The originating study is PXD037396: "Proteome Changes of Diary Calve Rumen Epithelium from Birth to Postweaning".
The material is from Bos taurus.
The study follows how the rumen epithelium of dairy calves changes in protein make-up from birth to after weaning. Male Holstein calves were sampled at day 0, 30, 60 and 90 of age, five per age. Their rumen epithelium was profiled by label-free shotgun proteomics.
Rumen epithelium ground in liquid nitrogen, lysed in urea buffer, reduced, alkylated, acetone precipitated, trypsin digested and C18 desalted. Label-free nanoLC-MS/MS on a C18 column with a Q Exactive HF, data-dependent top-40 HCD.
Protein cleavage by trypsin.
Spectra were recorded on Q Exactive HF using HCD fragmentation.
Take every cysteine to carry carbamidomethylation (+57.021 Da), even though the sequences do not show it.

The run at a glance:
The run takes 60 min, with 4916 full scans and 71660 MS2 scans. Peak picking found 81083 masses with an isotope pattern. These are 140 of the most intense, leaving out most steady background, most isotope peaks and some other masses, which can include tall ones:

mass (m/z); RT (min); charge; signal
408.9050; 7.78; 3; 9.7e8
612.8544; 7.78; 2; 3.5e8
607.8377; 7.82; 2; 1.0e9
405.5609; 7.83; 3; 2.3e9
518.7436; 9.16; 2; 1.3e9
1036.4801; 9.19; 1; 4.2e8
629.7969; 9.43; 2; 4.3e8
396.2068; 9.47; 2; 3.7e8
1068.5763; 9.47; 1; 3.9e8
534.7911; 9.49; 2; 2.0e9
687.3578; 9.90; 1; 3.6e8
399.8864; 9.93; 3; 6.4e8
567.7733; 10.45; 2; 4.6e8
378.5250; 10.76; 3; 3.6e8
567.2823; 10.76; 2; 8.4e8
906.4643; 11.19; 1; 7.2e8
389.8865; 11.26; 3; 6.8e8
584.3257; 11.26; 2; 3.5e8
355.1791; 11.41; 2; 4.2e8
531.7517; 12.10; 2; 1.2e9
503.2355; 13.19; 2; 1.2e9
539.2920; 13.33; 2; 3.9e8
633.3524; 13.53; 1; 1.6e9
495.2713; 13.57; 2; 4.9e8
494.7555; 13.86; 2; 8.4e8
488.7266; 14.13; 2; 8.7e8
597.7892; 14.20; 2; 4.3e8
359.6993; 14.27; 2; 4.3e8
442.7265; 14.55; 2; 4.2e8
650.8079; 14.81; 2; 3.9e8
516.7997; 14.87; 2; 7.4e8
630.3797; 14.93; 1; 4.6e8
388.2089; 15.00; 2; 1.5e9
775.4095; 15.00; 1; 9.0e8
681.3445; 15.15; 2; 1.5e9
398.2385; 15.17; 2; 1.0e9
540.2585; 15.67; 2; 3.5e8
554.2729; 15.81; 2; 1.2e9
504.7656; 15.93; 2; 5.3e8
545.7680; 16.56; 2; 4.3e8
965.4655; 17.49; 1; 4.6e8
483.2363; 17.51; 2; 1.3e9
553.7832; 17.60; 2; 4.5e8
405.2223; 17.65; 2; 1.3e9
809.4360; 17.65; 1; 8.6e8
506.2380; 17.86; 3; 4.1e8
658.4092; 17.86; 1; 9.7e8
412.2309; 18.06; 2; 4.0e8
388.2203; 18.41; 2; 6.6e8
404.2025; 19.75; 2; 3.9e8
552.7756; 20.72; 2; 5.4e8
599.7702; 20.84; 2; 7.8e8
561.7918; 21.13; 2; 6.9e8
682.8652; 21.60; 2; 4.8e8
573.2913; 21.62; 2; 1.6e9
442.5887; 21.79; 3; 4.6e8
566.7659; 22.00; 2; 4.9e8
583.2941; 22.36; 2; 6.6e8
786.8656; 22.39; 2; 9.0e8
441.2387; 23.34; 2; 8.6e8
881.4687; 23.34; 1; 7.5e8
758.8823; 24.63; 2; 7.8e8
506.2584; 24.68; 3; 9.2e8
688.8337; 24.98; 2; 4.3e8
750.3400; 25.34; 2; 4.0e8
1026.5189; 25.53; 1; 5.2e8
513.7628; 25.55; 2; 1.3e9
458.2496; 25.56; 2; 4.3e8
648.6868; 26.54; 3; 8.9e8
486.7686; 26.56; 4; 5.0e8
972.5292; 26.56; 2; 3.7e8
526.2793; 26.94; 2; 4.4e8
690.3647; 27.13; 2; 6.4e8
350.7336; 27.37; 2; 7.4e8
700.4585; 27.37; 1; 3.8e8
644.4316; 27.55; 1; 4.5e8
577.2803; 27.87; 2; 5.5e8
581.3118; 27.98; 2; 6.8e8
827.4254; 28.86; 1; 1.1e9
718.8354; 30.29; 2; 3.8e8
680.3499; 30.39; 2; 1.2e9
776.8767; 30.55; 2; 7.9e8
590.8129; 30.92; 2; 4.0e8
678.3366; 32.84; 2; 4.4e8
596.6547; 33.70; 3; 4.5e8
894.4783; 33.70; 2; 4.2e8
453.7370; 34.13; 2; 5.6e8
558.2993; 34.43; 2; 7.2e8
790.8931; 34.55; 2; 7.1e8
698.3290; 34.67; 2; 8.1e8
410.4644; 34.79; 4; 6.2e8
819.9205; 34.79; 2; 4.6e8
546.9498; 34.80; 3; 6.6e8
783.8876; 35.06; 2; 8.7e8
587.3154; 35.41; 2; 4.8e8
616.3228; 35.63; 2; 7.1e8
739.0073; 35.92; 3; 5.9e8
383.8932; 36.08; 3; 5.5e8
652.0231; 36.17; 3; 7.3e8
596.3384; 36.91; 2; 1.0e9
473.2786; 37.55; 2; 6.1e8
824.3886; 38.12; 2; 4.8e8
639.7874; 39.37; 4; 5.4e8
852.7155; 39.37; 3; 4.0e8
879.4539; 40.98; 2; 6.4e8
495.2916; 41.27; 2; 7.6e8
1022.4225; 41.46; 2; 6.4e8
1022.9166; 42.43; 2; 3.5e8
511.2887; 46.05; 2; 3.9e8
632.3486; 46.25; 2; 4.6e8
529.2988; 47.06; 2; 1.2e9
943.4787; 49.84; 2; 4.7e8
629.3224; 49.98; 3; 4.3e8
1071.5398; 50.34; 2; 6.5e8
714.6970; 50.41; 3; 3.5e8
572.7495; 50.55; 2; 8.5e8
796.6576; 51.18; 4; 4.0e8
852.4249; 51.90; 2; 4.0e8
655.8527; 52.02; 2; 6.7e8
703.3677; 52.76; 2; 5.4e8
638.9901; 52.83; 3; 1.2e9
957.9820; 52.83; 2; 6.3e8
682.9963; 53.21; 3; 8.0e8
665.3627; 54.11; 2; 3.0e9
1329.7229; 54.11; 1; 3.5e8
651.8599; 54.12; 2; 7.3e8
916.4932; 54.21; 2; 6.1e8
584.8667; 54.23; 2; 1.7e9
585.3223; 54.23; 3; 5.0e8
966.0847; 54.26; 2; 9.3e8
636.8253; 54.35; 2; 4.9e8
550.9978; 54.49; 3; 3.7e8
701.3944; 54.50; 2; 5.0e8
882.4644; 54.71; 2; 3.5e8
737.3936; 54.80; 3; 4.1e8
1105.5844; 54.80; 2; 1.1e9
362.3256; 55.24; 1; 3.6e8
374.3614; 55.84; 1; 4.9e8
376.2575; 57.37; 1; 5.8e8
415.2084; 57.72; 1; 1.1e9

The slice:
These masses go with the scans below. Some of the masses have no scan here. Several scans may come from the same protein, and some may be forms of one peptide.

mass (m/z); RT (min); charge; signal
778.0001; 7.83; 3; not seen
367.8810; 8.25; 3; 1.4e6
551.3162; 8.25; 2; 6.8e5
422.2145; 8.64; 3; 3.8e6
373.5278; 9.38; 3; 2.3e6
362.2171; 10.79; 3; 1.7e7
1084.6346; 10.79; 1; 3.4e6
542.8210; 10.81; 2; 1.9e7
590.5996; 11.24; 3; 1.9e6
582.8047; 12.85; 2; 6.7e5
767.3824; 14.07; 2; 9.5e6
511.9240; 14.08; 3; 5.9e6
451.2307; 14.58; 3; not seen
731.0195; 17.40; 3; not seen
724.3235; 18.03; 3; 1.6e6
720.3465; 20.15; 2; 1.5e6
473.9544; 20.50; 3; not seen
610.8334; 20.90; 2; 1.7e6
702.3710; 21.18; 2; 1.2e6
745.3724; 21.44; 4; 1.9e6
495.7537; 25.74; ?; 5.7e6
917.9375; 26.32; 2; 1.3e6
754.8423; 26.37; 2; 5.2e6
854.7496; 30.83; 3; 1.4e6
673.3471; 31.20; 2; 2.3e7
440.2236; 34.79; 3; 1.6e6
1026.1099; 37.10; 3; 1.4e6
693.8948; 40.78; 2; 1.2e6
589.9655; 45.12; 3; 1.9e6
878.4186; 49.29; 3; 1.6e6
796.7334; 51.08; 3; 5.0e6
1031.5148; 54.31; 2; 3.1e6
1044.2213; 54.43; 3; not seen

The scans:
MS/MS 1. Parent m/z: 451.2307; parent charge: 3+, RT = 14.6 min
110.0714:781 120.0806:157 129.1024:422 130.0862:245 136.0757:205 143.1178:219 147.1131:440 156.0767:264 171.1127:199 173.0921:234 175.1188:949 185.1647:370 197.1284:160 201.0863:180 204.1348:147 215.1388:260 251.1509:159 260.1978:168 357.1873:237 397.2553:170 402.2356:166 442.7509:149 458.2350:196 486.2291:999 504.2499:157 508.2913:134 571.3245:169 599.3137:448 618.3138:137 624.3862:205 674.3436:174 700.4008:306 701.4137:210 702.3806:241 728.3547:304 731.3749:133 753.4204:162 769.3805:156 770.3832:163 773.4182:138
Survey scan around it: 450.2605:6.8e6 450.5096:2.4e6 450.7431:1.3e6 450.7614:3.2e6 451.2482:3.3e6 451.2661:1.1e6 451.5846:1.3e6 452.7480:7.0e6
Peptide candidates:
  LVGLEMSHGSHGK | tentative
Source protein: Retinol dehydrogenase 13 (RDH13, F6PY02), if the peptide is right
Labelled peaks: 110.07 imm(H), 129.10 y1-H2O, 130.09 y1-NH3, 147.11 y1, 185.16 a2, 204.13 y2

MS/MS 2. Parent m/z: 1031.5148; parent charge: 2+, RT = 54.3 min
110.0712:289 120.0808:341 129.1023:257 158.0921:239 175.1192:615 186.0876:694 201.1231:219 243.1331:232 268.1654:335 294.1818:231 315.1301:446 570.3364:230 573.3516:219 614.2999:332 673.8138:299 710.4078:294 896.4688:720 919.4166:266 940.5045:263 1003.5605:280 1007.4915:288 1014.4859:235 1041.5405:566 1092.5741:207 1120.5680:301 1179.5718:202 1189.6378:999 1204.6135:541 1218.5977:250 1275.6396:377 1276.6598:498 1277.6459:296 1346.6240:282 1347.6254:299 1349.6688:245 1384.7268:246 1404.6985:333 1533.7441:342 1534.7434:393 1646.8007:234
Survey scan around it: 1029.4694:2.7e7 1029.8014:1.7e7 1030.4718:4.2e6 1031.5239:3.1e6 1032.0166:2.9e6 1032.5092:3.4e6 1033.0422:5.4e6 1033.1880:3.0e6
Peptide candidates:
  SPTTGNDLSPPVPFNLMFK | fairly confident
Source protein: Glycine--tRNA ligase (GARS1, A5D7A2)
Labelled peaks: 120.08 imm(F), 129.10 y1-H2O, 294.18 y2, 896.47 y7, 1092.57 y9, 1189.64 y10, 1276.66 y11

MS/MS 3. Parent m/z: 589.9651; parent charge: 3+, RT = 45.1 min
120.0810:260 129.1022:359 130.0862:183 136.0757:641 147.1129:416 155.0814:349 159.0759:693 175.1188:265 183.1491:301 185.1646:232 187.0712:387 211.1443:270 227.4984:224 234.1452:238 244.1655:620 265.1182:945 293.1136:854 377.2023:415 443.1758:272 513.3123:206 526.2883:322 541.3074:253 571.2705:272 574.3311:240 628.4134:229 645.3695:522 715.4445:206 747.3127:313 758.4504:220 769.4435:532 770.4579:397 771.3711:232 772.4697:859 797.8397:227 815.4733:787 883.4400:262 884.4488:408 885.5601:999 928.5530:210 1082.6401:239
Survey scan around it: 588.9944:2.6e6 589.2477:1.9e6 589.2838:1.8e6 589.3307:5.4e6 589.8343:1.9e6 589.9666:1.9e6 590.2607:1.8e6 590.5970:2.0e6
Peptide candidates:
  GIWHAFTALDLDHSGK | tentative
Source protein: Switch-associated protein 70 (SWAP70, P0C1G6), if the peptide is right
Labelled peaks: 120.08 imm(F), 129.10 y1-H2O, 130.09 y1-NH3, 147.11 y1, 771.37 y7, 884.45 b8

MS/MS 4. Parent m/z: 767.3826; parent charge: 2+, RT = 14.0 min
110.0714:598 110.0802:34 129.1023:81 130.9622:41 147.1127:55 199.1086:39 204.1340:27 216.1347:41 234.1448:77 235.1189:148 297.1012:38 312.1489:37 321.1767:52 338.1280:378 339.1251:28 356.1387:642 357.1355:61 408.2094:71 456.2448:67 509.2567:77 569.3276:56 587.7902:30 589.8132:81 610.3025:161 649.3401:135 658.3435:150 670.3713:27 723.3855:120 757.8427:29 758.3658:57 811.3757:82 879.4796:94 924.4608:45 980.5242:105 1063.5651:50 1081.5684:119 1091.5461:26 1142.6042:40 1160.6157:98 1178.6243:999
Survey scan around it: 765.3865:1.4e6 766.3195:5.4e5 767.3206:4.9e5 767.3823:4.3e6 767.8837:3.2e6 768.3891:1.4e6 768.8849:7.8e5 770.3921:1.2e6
Peptide candidates:
  SMHPTTGVITTSSSK | confident
Source protein: Desmocollin-2 (DSC2, P33545)
Labelled peaks: 110.07 imm(H), 129.10 y1-H2O, 147.11 y1, 199.11 int(PT), 216.13 y2-H2O, 234.14 y2, 235.12 int(HP), 321.18 y3, 338.13 b3-H2O, 356.14 b3, 408.21 y4, 456.24 int(PTTGV), 509.26 y5, 569.33 int(PTTGVI), 589.81 y12^2, 610.30 y6, 649.34 y13-H2O^2, 658.34 y13^2, 723.39 y7, 811.38 b8, 879.48 y9, 924.46 b9, 980.52 y10, 1063.57 y11-H2O, 1081.57 y11, 1160.62 y12-H2O, 1178.62 y12

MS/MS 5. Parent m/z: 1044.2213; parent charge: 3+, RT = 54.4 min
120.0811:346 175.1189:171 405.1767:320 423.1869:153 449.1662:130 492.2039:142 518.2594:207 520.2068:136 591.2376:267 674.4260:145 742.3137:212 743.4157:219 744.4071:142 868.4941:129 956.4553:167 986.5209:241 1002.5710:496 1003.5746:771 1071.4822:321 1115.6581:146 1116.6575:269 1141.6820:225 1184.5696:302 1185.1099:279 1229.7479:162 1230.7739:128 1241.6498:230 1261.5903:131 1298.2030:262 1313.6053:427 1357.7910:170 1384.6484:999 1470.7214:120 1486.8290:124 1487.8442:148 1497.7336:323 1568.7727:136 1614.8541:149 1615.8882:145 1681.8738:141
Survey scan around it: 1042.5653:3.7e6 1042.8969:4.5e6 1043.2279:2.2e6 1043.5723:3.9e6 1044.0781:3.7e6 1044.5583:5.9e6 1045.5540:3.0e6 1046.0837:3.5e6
Peptide candidates:
  SSFTILLSNTETQEEKEILVLLEHQTK | tentative
Source protein: Desmocollin-2 (DSC2, P33545), if the peptide is right
Labelled peaks: 120.08 imm(F), 405.18 b4-H2O, 423.19 b4, 518.26 b5-H2O, 868.49 y7, 1185.11 y20^2, 1241.65 y21^2, 1298.20 y22^2

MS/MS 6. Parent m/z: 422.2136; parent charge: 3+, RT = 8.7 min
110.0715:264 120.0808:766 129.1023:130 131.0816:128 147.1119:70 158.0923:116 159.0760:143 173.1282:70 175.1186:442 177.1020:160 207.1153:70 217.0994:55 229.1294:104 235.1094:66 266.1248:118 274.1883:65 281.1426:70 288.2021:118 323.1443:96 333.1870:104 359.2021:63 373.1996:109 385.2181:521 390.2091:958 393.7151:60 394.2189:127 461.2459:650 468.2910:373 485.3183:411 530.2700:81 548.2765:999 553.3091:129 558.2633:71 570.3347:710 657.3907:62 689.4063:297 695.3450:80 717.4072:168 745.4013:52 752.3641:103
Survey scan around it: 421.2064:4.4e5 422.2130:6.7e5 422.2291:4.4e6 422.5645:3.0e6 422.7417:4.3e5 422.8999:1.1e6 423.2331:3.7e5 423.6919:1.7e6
Peptide candidates:
  AGYSQRGGPGSAR selected as M+1 | tentative
Source protein: Synaptotagmin binding cytoplasmic RNA interacting protein (SYNCRIP, A0A3Q1M326), if the peptide is right
Labelled peaks: 158.09 y1-NH3, 175.12 y1, 229.13 y2-NH3, 333.19 y3, 390.21 y4

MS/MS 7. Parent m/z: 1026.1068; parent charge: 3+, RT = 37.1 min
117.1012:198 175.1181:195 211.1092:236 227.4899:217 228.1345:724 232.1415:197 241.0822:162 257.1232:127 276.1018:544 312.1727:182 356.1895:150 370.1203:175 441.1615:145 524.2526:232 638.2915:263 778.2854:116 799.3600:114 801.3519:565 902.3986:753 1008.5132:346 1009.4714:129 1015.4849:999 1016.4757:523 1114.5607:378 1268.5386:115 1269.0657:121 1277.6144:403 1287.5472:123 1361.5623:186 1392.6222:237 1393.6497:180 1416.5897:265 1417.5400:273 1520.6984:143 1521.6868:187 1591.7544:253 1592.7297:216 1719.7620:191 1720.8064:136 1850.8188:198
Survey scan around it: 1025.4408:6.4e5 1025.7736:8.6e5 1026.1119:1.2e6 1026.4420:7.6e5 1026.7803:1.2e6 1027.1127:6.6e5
Peptide candidates:
  VQQCDQDNTHMQAQDYVLTYNYEGR | confident
Source protein: Desmocollin-2 (DSC2, P33545)
Labelled peaks: 175.12 y1, 211.11 b2-NH3, 228.13 b2, 232.14 y2, 257.12 int(QQ), 356.19 b3, 524.25 y4, 638.29 y5, 801.35 y6, 902.40 y7, 1015.48 y8, 1114.56 y9, 1268.54 b21-NH3^2, 1277.61 y10, 1392.62 y11, 1416.59 y23-NH3^2, 1520.70 y12, 1591.75 y13, 1850.82 y15

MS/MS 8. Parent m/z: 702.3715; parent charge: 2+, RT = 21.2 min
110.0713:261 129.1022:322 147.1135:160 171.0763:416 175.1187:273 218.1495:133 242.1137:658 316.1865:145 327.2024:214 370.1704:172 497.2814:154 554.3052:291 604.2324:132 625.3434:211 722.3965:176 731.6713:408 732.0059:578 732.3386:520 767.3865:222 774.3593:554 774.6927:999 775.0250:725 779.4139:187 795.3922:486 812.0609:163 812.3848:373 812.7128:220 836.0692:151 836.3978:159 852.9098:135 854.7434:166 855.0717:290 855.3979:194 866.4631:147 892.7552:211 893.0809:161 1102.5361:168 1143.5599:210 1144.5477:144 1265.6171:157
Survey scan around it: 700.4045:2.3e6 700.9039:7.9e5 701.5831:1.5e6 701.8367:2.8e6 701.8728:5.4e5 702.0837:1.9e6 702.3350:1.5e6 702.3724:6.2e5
Peptide candidates:
  FLNYVQAQHQR | fairly confident
Source protein: 2-methoxy-6-polyprenyl-1,4-benzoquinol methylase, mitochondrial (COQ5, Q0P5A2)
Labelled peaks: 110.07 imm(H), 175.12 y1, 767.39 y6, 866.46 y7, 1143.56 y9

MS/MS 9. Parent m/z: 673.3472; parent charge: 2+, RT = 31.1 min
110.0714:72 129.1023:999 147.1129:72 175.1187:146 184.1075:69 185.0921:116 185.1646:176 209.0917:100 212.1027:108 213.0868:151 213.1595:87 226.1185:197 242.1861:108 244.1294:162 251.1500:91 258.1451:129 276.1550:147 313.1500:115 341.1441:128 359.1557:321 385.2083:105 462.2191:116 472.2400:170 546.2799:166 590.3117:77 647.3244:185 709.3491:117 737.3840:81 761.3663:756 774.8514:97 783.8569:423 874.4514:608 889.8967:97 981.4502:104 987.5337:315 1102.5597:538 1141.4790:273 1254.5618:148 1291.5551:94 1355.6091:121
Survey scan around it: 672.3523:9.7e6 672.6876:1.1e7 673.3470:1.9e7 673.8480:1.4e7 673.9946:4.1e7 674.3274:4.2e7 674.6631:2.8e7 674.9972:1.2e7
Peptide candidates:
  DKDLINTANWR | confident
Source protein: Desmocollin-2 (DSC2, P33545) (or a close relative)
Labelled peaks: 175.12 y1, 226.12 b2-H2O, 244.13 b2, 341.14 b3-H2O, 359.16 b3, 472.24 b4, 546.28 y4, 647.32 y5, 761.37 y6, 874.45 y7, 987.53 y8, 1102.56 y9

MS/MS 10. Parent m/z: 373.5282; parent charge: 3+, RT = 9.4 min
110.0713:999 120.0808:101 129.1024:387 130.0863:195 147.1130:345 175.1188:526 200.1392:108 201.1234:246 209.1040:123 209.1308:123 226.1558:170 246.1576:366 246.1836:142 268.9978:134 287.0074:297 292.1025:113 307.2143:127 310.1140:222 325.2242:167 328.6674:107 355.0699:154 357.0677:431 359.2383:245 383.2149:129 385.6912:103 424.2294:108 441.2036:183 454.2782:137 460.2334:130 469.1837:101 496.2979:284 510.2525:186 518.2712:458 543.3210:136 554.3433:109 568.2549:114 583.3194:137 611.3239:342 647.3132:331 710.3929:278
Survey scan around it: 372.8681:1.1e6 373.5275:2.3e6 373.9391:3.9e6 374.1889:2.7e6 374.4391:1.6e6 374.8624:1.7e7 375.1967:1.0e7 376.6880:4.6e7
Peptide candidates:
  VGDHVEVHAR | confident
Source protein: Heat shock protein beta-6 (HSPB6, Q148F8)
Labelled peaks: 110.07 imm(H), 129.10 a2, 175.12 y1, 246.16 y2, 310.11 int(GDH), 383.21 y3, 424.23 y7^2, 510.25 y9^2, 611.32 y5, 710.39 y6

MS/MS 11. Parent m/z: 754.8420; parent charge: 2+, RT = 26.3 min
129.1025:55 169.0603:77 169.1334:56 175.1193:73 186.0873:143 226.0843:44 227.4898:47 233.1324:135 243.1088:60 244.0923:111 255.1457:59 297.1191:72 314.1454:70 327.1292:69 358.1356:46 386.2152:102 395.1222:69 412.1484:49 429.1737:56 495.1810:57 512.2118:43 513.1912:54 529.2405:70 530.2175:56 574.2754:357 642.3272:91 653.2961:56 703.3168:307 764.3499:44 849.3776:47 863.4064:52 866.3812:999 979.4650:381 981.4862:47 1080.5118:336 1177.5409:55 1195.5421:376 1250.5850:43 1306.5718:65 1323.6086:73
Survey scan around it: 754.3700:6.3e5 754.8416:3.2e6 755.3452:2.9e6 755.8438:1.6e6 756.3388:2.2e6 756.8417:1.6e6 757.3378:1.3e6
Peptide candidates:
  ANQDTIYEGMGGPR | confident
Source protein: Collagen type V alpha 1 chain (COL5A1, A0AAA9TLZ9)
Labelled peaks: 169.06 b2-NH3, 175.12 y1, 186.09 b2, 243.11 int(NQ), 244.09 int(QD), 255.15 y2-NH3, 297.12 b3-NH3, 314.15 b3, 358.14 int(NQD), 386.22 y4, 412.15 b4-NH3, 429.17 b4, 512.21 b5-H2O, 513.19 b5-NH3, 530.22 b5, 574.28 y6, 653.30 y12-H2O^2, 703.32 y7, 866.38 y8, 979.47 y9, 1080.51 y10, 1177.54 y11-H2O, 1195.54 y11, 1306.57 y12-NH3, 1323.61 y12

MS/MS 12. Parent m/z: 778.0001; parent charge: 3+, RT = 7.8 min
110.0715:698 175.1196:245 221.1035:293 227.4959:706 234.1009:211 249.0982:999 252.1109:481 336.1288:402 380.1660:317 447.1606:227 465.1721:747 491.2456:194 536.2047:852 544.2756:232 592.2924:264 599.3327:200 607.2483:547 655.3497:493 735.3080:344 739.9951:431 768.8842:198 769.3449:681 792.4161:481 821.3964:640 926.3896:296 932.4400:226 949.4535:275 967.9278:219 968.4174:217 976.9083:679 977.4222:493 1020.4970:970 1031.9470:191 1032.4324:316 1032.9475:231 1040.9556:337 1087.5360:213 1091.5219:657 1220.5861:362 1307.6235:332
Peptide candidates:
  GGHQTMESCQETGHHHTLER | fairly confident
Source protein: a variant or close relative of Desmocollin-2 (DSC2, P33545)
Labelled peaks: 110.07 imm(H), 175.12 y1, 234.10 b3-H2O, 252.11 b3, 380.17 b4, 544.28 y9^2, 655.35 y5, 792.42 y6, 926.39 y15^2, 967.93 y16-H2O^2, 968.42 y16-NH3^2, 976.91 y16^2, 1031.95 y17-H2O^2, 1032.43 y17-NH3^2, 1040.96 y17^2, 1087.54 y9

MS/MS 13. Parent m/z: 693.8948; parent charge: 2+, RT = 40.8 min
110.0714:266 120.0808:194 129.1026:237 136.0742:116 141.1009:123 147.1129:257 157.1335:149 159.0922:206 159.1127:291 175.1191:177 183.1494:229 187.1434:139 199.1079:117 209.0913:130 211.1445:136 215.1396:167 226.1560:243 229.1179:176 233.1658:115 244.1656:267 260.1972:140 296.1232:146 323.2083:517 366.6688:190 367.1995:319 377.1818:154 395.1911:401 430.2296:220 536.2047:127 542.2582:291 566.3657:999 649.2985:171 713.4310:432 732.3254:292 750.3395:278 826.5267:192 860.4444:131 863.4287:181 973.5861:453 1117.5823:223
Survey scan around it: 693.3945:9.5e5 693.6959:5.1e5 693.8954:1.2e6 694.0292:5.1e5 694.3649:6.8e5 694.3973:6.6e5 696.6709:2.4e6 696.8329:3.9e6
Peptide candidates: none found

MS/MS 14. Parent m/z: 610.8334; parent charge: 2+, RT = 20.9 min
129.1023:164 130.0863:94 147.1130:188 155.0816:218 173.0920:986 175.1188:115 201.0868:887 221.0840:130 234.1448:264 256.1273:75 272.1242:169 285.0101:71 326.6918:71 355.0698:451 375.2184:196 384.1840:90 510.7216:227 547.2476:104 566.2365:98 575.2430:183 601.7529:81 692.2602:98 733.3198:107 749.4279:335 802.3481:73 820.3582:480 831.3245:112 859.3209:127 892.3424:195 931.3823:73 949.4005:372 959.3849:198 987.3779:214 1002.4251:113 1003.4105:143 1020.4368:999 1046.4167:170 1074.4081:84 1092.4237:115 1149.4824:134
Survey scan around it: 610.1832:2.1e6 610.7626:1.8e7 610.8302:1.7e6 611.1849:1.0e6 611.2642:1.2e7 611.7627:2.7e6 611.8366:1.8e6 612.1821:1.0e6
Peptide candidates:
  SSTPVPPPPSVR | fairly confident
Source protein: BAG family molecular chaperone regulator 3 (BAG3, F1MIU2)
Labelled peaks: 175.12 y1, 326.69 y6^2, 375.22 y7^2, 749.43 y7

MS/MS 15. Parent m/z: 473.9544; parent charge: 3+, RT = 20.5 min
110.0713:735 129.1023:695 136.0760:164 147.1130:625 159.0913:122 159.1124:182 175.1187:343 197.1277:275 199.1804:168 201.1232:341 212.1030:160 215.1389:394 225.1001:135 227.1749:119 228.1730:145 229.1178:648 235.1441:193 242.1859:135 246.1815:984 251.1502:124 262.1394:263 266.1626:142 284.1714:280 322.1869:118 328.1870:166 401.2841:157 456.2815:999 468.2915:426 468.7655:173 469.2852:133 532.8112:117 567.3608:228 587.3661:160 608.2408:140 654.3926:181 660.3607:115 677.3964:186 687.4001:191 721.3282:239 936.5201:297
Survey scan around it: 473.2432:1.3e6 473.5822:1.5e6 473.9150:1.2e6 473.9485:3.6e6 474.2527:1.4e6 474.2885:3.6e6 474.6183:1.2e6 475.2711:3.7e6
Peptide candidates:
  ELLKPNASVALHK | fairly confident
Source protein: 26S proteasome regulatory subunit 6B (PSMC4, Q3T030)
Labelled peaks: 110.07 imm(H), 129.10 y1-H2O, 147.11 y1, 215.14 a2, 266.16 y2-H2O, 284.17 y2, 322.19 int(ALH), 468.29 y4, 468.77 y9^2, 532.81 y10^2, 567.36 y5, 654.39 y6, 677.40 b6-H2O, 936.52 y9

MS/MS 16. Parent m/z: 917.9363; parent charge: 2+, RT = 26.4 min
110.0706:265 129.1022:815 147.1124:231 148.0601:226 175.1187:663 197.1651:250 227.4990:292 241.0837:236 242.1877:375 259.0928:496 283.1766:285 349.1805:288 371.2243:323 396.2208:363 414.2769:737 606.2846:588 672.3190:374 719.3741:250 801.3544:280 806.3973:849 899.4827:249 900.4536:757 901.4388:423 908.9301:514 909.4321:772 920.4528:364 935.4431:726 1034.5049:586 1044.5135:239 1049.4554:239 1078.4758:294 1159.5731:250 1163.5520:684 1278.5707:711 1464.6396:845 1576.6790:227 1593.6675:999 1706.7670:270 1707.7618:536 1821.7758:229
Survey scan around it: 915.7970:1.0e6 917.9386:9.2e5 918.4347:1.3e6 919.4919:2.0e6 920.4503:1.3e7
Peptide candidates:
  KLEGEDEVESLGAESSR | confident
Source protein: Transmembrane protein 79 (TMEM79, Q5E9U3)
Labelled peaks: 175.12 y1, 242.19 b2, 349.18 y3, 371.22 b3, 606.28 y6, 672.32 b6, 719.37 y7, 801.35 b7, 806.40 y8, 908.93 p-H2O^2, 909.43 p-NH3^2, 935.44 y9, 1034.50 y10, 1163.55 y11, 1278.57 y12, 1464.64 y14, 1576.68 y15-NH3, 1593.67 y15, 1706.77 y16, 1707.76 y16 isotope

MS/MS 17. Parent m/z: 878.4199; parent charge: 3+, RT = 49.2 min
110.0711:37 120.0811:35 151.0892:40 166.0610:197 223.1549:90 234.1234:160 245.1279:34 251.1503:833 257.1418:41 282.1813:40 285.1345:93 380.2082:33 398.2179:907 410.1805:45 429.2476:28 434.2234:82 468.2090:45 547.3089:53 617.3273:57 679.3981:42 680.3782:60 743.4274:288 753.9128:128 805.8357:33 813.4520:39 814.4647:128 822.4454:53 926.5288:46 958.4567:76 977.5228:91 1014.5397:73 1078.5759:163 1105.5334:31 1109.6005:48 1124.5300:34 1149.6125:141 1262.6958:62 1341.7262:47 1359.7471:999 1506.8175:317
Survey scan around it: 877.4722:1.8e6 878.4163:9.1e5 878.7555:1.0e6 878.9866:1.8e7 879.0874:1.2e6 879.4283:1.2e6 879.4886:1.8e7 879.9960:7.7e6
Peptide candidates: no peptide assigned

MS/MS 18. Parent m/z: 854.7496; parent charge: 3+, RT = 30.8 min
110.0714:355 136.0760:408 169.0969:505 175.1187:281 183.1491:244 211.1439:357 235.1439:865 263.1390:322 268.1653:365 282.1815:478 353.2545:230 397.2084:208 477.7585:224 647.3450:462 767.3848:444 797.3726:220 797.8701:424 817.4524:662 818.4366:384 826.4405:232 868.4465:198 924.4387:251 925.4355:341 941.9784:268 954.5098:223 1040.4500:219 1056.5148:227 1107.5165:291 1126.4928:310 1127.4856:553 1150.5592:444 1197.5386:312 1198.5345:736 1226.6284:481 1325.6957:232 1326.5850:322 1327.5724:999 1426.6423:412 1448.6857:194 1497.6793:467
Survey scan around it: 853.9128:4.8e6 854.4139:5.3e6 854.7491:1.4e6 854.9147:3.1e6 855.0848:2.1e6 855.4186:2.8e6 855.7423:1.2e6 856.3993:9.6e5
Peptide candidates:
  VYSTNDFTTHAVGGSAHGIGGTLGSR | fairly confident
Source protein: Desmocollin-2 (DSC2, P33545)
Labelled peaks: 110.07 imm(H), 136.08 imm(Y), 175.12 y1, 235.14 a2, 263.14 b2, 477.76 y10^2, 647.35 y7, 817.45 y9, 868.45 y19^2, 941.98 y20^2, 954.51 y10, 1056.51 y22^2, 1150.56 y24^2, 1226.63 y14, 1325.70 y15

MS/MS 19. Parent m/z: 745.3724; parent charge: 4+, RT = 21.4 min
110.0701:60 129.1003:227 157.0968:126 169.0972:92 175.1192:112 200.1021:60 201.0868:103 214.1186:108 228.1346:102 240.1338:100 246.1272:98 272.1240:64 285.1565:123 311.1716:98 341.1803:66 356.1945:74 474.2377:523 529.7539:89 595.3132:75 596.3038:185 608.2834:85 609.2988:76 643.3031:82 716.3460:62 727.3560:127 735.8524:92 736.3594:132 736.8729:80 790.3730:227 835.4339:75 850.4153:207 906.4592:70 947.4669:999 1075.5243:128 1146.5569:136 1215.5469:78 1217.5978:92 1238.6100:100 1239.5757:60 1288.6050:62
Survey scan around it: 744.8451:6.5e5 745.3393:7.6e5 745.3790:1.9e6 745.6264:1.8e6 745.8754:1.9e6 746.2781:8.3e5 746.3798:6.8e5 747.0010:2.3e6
Peptide candidates:
  GVAEASQPDKPSAPAAAAAAAAQPPASHGPER | fairly confident
Source protein: BAG family molecular chaperone regulator 3 (BAG3, F1MIU2)
Labelled peaks: 110.07 imm(H), 129.10 a2, 157.10 b2, 169.10 int(AP), 175.12 y1, 200.10 int(AQ), 201.09 int(AE), 214.12 int(AAA), 228.13 b3, 240.13 int(APA), 272.12 int(AEA), 285.16 int(AAAA), 311.17 int(APAA), 341.18 int(PDK), 474.24 y9^2, 529.75 y10-NH3^2, 596.30 int(PDKPSA), 609.30 y12^2, 643.30 b7, 850.42 y8, 906.46 y20^2, 947.47 y9, 1075.52 y10, 1146.56 y11, 1217.60 y12, 1238.61 b13

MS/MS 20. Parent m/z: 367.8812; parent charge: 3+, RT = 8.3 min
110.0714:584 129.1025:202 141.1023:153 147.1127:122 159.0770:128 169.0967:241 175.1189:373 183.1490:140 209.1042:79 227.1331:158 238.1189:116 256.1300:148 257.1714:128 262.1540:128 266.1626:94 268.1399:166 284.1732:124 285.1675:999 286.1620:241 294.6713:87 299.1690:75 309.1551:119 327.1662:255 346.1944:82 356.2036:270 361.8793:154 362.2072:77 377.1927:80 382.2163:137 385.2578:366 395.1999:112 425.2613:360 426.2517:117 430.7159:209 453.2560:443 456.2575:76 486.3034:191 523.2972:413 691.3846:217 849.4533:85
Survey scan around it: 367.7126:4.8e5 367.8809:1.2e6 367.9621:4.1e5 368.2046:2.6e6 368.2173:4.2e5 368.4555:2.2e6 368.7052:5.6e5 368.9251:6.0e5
Peptide candidates:
  QRPPHTPLR | confident
Source protein: Constitutive coactivator of PPAR-gamma-like protein 1 (FAM120A, A6H7H1)
Labelled peaks: 110.07 imm(H), 175.12 y1, 257.17 a2, 268.14 b2-NH3, 285.17 b2, 361.88 p-H2O^3, 362.21 p-NH3^3, 382.22 b3, 385.26 y3, 486.30 y4

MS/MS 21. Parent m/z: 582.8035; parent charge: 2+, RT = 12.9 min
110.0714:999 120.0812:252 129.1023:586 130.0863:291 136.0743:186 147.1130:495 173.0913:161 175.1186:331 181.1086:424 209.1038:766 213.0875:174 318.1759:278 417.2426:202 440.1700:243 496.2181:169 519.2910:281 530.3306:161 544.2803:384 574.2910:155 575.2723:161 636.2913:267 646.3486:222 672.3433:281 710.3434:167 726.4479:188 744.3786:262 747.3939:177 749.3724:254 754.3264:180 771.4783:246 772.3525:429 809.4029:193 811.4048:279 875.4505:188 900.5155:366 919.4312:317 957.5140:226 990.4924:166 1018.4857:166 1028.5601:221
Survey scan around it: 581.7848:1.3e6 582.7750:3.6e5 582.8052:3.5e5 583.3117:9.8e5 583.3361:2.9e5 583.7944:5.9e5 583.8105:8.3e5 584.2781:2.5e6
Peptide candidates: unidentified
Some peaks fit a peptide that may have been co-isolated: HAACPVLVGNK, 2+, precursor 583.31. Ions: 147.11 y1, 209.10 b2, 318.18 y3, 417.24 y4, 440.17 b4, 530.33 y5, 636.29 b6, 726.45 y7, 749.37 b7, 957.51 y9, 1028.56 y10

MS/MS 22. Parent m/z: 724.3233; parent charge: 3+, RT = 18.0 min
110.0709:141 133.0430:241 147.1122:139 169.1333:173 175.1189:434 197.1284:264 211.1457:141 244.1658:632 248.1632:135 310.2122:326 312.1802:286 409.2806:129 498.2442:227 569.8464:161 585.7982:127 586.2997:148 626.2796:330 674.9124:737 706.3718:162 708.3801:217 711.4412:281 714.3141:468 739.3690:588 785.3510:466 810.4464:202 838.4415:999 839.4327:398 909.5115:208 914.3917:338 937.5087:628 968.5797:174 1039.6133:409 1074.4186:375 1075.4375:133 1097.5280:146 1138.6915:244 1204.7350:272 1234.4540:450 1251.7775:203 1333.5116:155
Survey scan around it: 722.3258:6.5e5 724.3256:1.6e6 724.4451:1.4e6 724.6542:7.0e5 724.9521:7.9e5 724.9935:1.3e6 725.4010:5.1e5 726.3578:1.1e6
Peptide candidates:
  RPQEDLVVCCEASEGEHR | confident
Source protein: Transmembrane protein 79 (TMEM79, Q5E9U3)
Labelled peaks: 110.07 imm(H), 133.04 imm(C(cam)), 175.12 y1, 312.18 y2, 498.24 y4, 626.28 b5, 714.31 y6, 739.37 b6, 785.35 y7, 810.45 a7, 838.44 b7, 909.51 a8, 914.39 y8, 937.51 b8, 1074.42 y9, 1097.53 b9, 1234.45 y10, 1333.51 y11

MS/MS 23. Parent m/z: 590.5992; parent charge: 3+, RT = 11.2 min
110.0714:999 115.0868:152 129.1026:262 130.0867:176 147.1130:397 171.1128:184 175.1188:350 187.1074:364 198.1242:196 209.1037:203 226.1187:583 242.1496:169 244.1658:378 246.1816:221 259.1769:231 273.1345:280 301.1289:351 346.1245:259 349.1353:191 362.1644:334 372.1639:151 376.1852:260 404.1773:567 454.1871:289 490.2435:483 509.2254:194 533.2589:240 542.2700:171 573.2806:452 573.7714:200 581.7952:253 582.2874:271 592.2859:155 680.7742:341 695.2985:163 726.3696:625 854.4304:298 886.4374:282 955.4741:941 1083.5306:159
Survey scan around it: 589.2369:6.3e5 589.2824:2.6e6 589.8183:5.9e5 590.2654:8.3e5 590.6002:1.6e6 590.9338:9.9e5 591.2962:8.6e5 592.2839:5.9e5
Peptide candidates:
  VATATGHCGAFSGSDSSR selected as M+2 | doubtful
  CPTPGCTGRGHVNSNR | doubtful
Different peptides fit this precursor.
Source protein: Constitutive coactivator of PPAR-gamma-like protein 1 (FAM120A, A6H7H1), if the peptide is right
Labelled peaks (first sequence): 110.07 imm(H), 171.11 b2, 175.12 y1, 244.17 a3, 695.30 y7

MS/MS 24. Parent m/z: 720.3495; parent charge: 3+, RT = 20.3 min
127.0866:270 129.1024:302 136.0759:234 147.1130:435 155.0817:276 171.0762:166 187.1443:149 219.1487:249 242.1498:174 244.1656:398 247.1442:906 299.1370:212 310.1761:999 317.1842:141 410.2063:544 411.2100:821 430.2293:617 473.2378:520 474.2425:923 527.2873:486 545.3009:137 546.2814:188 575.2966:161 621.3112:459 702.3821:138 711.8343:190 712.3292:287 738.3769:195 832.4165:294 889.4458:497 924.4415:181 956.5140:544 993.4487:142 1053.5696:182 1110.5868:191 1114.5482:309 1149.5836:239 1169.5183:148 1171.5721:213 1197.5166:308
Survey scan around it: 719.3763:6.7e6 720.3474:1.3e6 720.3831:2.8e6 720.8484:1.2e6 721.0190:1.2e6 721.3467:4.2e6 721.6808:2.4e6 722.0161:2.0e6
Peptide candidates:
  GPNGPQGPTGFP(+15.99)GP(+15.99)KGPPGP(+15.99)P(+15.99)GK | doubtful
  GPNGPQGPTGFP(+15.99)GPKGPP(+15.99)GP(+15.99)P(+15.99)GK | doubtful
  GPNGPQGPTGFP(+15.99)GP(+15.99)KGPP(+15.99)GPP(+15.99)GK | doubtful
These differ only in where the modification sits.
Source protein: Collagen type V alpha 1 chain (COL5A1, A0AAA9TLZ9), if the peptide is right
Labelled peaks (first sequence): 127.09 a2, 129.10 y1-H2O, 147.11 y1, 155.08 b2, 317.18 y3, 430.23 y4, 575.30 y12^2, 738.38 y8, 993.45 b11-NH3, 1149.58 y12

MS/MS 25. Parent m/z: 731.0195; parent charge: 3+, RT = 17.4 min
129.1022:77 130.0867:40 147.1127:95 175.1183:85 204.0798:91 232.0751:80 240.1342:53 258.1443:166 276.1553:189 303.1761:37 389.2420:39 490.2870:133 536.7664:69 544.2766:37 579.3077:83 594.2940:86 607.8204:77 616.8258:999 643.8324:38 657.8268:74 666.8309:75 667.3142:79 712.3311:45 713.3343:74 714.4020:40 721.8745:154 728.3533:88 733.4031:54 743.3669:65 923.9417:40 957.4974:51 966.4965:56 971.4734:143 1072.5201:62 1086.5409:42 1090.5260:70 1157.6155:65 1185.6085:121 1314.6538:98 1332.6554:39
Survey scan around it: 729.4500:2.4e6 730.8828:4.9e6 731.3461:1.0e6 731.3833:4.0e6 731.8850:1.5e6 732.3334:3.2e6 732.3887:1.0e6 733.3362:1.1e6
Peptide candidates:
  CALGWDHQEKPQLHESQK | tentative
Source protein: Src substrate cortactin (CTTN, Q1RMR3), if the peptide is right
Labelled peaks: 129.10 y1-H2O, 130.09 y1-NH3, 147.11 y1, 204.08 a2, 232.08 b2, 258.14 y2-NH3, 923.94 y15^2, 966.50 y8, 971.47 y16-H2O^2

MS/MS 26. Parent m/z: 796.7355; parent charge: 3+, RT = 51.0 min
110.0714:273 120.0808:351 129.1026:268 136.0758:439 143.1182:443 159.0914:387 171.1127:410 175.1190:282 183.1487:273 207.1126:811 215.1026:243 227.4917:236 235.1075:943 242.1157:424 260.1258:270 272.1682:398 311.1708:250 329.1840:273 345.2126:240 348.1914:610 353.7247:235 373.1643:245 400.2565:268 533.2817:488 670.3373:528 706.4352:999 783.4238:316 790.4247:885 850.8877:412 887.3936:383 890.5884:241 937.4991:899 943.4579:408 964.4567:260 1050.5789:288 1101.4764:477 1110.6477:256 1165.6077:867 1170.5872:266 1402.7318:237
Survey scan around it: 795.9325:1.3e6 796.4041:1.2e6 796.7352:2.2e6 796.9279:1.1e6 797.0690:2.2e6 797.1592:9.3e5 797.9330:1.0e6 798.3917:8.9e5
Peptide candidates:
  SFLLNLGKDDNNLCLHFNPR selected as M+1 | fairly confident
Source protein: Galectin-1 (LGALS1, P11116)
Labelled peaks: 110.07 imm(H), 120.08 imm(F), 175.12 y1, 207.11 a2, 235.11 b2, 272.17 y2, 348.19 b3, 533.28 y4, 670.34 y5, 783.42 y6, 943.46 y7, 1170.59 y9

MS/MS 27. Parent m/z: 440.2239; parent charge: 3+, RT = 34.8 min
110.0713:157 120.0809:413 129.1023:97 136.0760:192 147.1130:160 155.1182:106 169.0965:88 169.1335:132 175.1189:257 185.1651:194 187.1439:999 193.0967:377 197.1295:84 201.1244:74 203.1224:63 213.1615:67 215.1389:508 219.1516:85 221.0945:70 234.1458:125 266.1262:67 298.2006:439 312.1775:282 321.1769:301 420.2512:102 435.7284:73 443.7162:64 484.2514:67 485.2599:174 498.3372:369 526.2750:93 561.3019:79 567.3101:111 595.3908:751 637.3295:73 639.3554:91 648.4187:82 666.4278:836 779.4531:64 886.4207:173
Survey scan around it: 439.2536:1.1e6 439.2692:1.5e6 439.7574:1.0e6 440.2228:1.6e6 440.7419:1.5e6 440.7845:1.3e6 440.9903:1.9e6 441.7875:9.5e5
Peptide candidates:
  GYLVSCLVDHR | confident
Source protein: Golgi apparatus protein 1 (GLG1, A0AAA9SE43)
Labelled peaks: 110.07 imm(H), 136.08 imm(Y), 175.12 y1, 193.10 a2, 221.09 b2, 312.18 y2, 443.72 y7^2, 484.25 y8-H2O^2, 526.28 y4, 639.36 y5, 886.42 y7

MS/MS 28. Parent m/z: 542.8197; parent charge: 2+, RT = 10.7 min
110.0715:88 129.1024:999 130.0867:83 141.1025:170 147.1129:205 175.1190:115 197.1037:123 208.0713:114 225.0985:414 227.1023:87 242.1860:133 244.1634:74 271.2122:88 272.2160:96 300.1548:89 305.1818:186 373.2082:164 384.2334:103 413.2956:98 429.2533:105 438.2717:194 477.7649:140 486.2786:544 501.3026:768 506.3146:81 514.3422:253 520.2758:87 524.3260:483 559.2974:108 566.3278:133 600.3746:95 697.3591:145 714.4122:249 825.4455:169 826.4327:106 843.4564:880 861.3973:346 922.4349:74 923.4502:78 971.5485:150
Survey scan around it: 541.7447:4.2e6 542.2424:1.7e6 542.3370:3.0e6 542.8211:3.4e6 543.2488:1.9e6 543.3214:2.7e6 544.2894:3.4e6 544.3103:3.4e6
Peptide candidates:
  IKENVPVGTK | confident
Source protein: Desmocollin-2 (DSC2, P33545)
Labelled peaks: 129.10 y1-H2O, 130.09 y1-NH3, 147.11 y1, 242.19 b2, 305.18 y3, 477.76 y9-NH3^2, 486.28 y9^2, 501.30 y5, 566.33 b5-H2O, 600.37 y6, 714.41 y7, 825.45 y8-H2O, 826.43 y8-NH3, 843.46 y8, 971.55 y9

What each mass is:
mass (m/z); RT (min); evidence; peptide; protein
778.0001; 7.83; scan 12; GGHQTMESCQETGHHHTLER; a variant or close relative of DSC2
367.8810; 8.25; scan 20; QRPPHTPLR; FAM120A
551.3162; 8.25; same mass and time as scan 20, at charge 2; QRPPHTPLR; FAM120A
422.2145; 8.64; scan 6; AGYSQRGGPGSAR selected as M+1 (uncertain); SYNCRIP, if the peptide is right
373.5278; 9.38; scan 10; VGDHVEVHAR; HSPB6
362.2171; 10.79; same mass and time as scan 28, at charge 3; IKENVPVGTK; DSC2
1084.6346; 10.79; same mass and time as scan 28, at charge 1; IKENVPVGTK; DSC2
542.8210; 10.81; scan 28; IKENVPVGTK; DSC2
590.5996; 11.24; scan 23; VATATGHCGAFSGSDSSR selected as M+2 (only a guess); FAM120A, if the peptide is right
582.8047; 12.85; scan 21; unassigned; -
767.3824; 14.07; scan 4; SMHPTTGVITTSSSK; DSC2
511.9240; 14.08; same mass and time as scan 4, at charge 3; SMHPTTGVITTSSSK; DSC2
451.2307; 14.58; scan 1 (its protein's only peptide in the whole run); LVGLEMSHGSHGK (uncertain); RDH13, if the peptide is right (rests on one peptide)
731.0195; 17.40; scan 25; CALGWDHQEKPQLHESQK (uncertain); CTTN, if the peptide is right
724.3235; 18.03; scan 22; RPQEDLVVCCEASEGEHR; TMEM79
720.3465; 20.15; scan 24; GPNGPQGPTGFP(+15.99)GP(+15.99)KGPPGP(+15.99)P(+15.99)GK (only a guess); COL5A1, if the peptide is right
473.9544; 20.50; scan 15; ELLKPNASVALHK; PSMC4
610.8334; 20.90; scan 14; SSTPVPPPPSVR; BAG3
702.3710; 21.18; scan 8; FLNYVQAQHQR; COQ5
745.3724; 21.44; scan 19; GVAEASQPDKPSAPAAAAAAAAQPPASHGPER; BAG3
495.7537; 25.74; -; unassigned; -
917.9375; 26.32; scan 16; KLEGEDEVESLGAESSR; TMEM79
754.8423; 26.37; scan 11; ANQDTIYEGMGGPR; COL5A1
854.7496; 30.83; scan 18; VYSTNDFTTHAVGGSAHGIGGTLGSR; DSC2
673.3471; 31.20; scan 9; DKDLINTANWR; DSC2 (or a close relative)
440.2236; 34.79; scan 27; GYLVSCLVDHR; GLG1
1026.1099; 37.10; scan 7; VQQCDQDNTHMQAQDYVLTYNYEGR; DSC2
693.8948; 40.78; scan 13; unassigned; -
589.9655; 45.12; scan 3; GIWHAFTALDLDHSGK (uncertain); SWAP70, if the peptide is right
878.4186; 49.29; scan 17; unassigned; -
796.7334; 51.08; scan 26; SFLLNLGKDDNNLCLHFNPR selected as M+1; LGALS1
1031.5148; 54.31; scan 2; SPTTGNDLSPPVPFNLMFK; GARS1
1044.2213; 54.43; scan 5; SSFTILLSNTETQEEKEILVLLEHQTK (uncertain); DSC2, if the peptide is right

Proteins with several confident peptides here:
- Scans 4, 7, 9, 12, 18 and 28: 6 peptides of Desmocollin-2 (DSC2, P33545) or of its close relatives. Scan 5 may belong here too.
- Scans 14 and 19: 2 peptides of BAG family molecular chaperone regulator 3 (BAG3, F1MIU2). These scans cover residues 141-172 and 286-297 of its 585 residues.
- Scans 16 and 22: 2 peptides of Transmembrane protein 79 (TMEM79, Q5E9U3). These scans cover residues 32-48 and 140-157 of its 395 residues.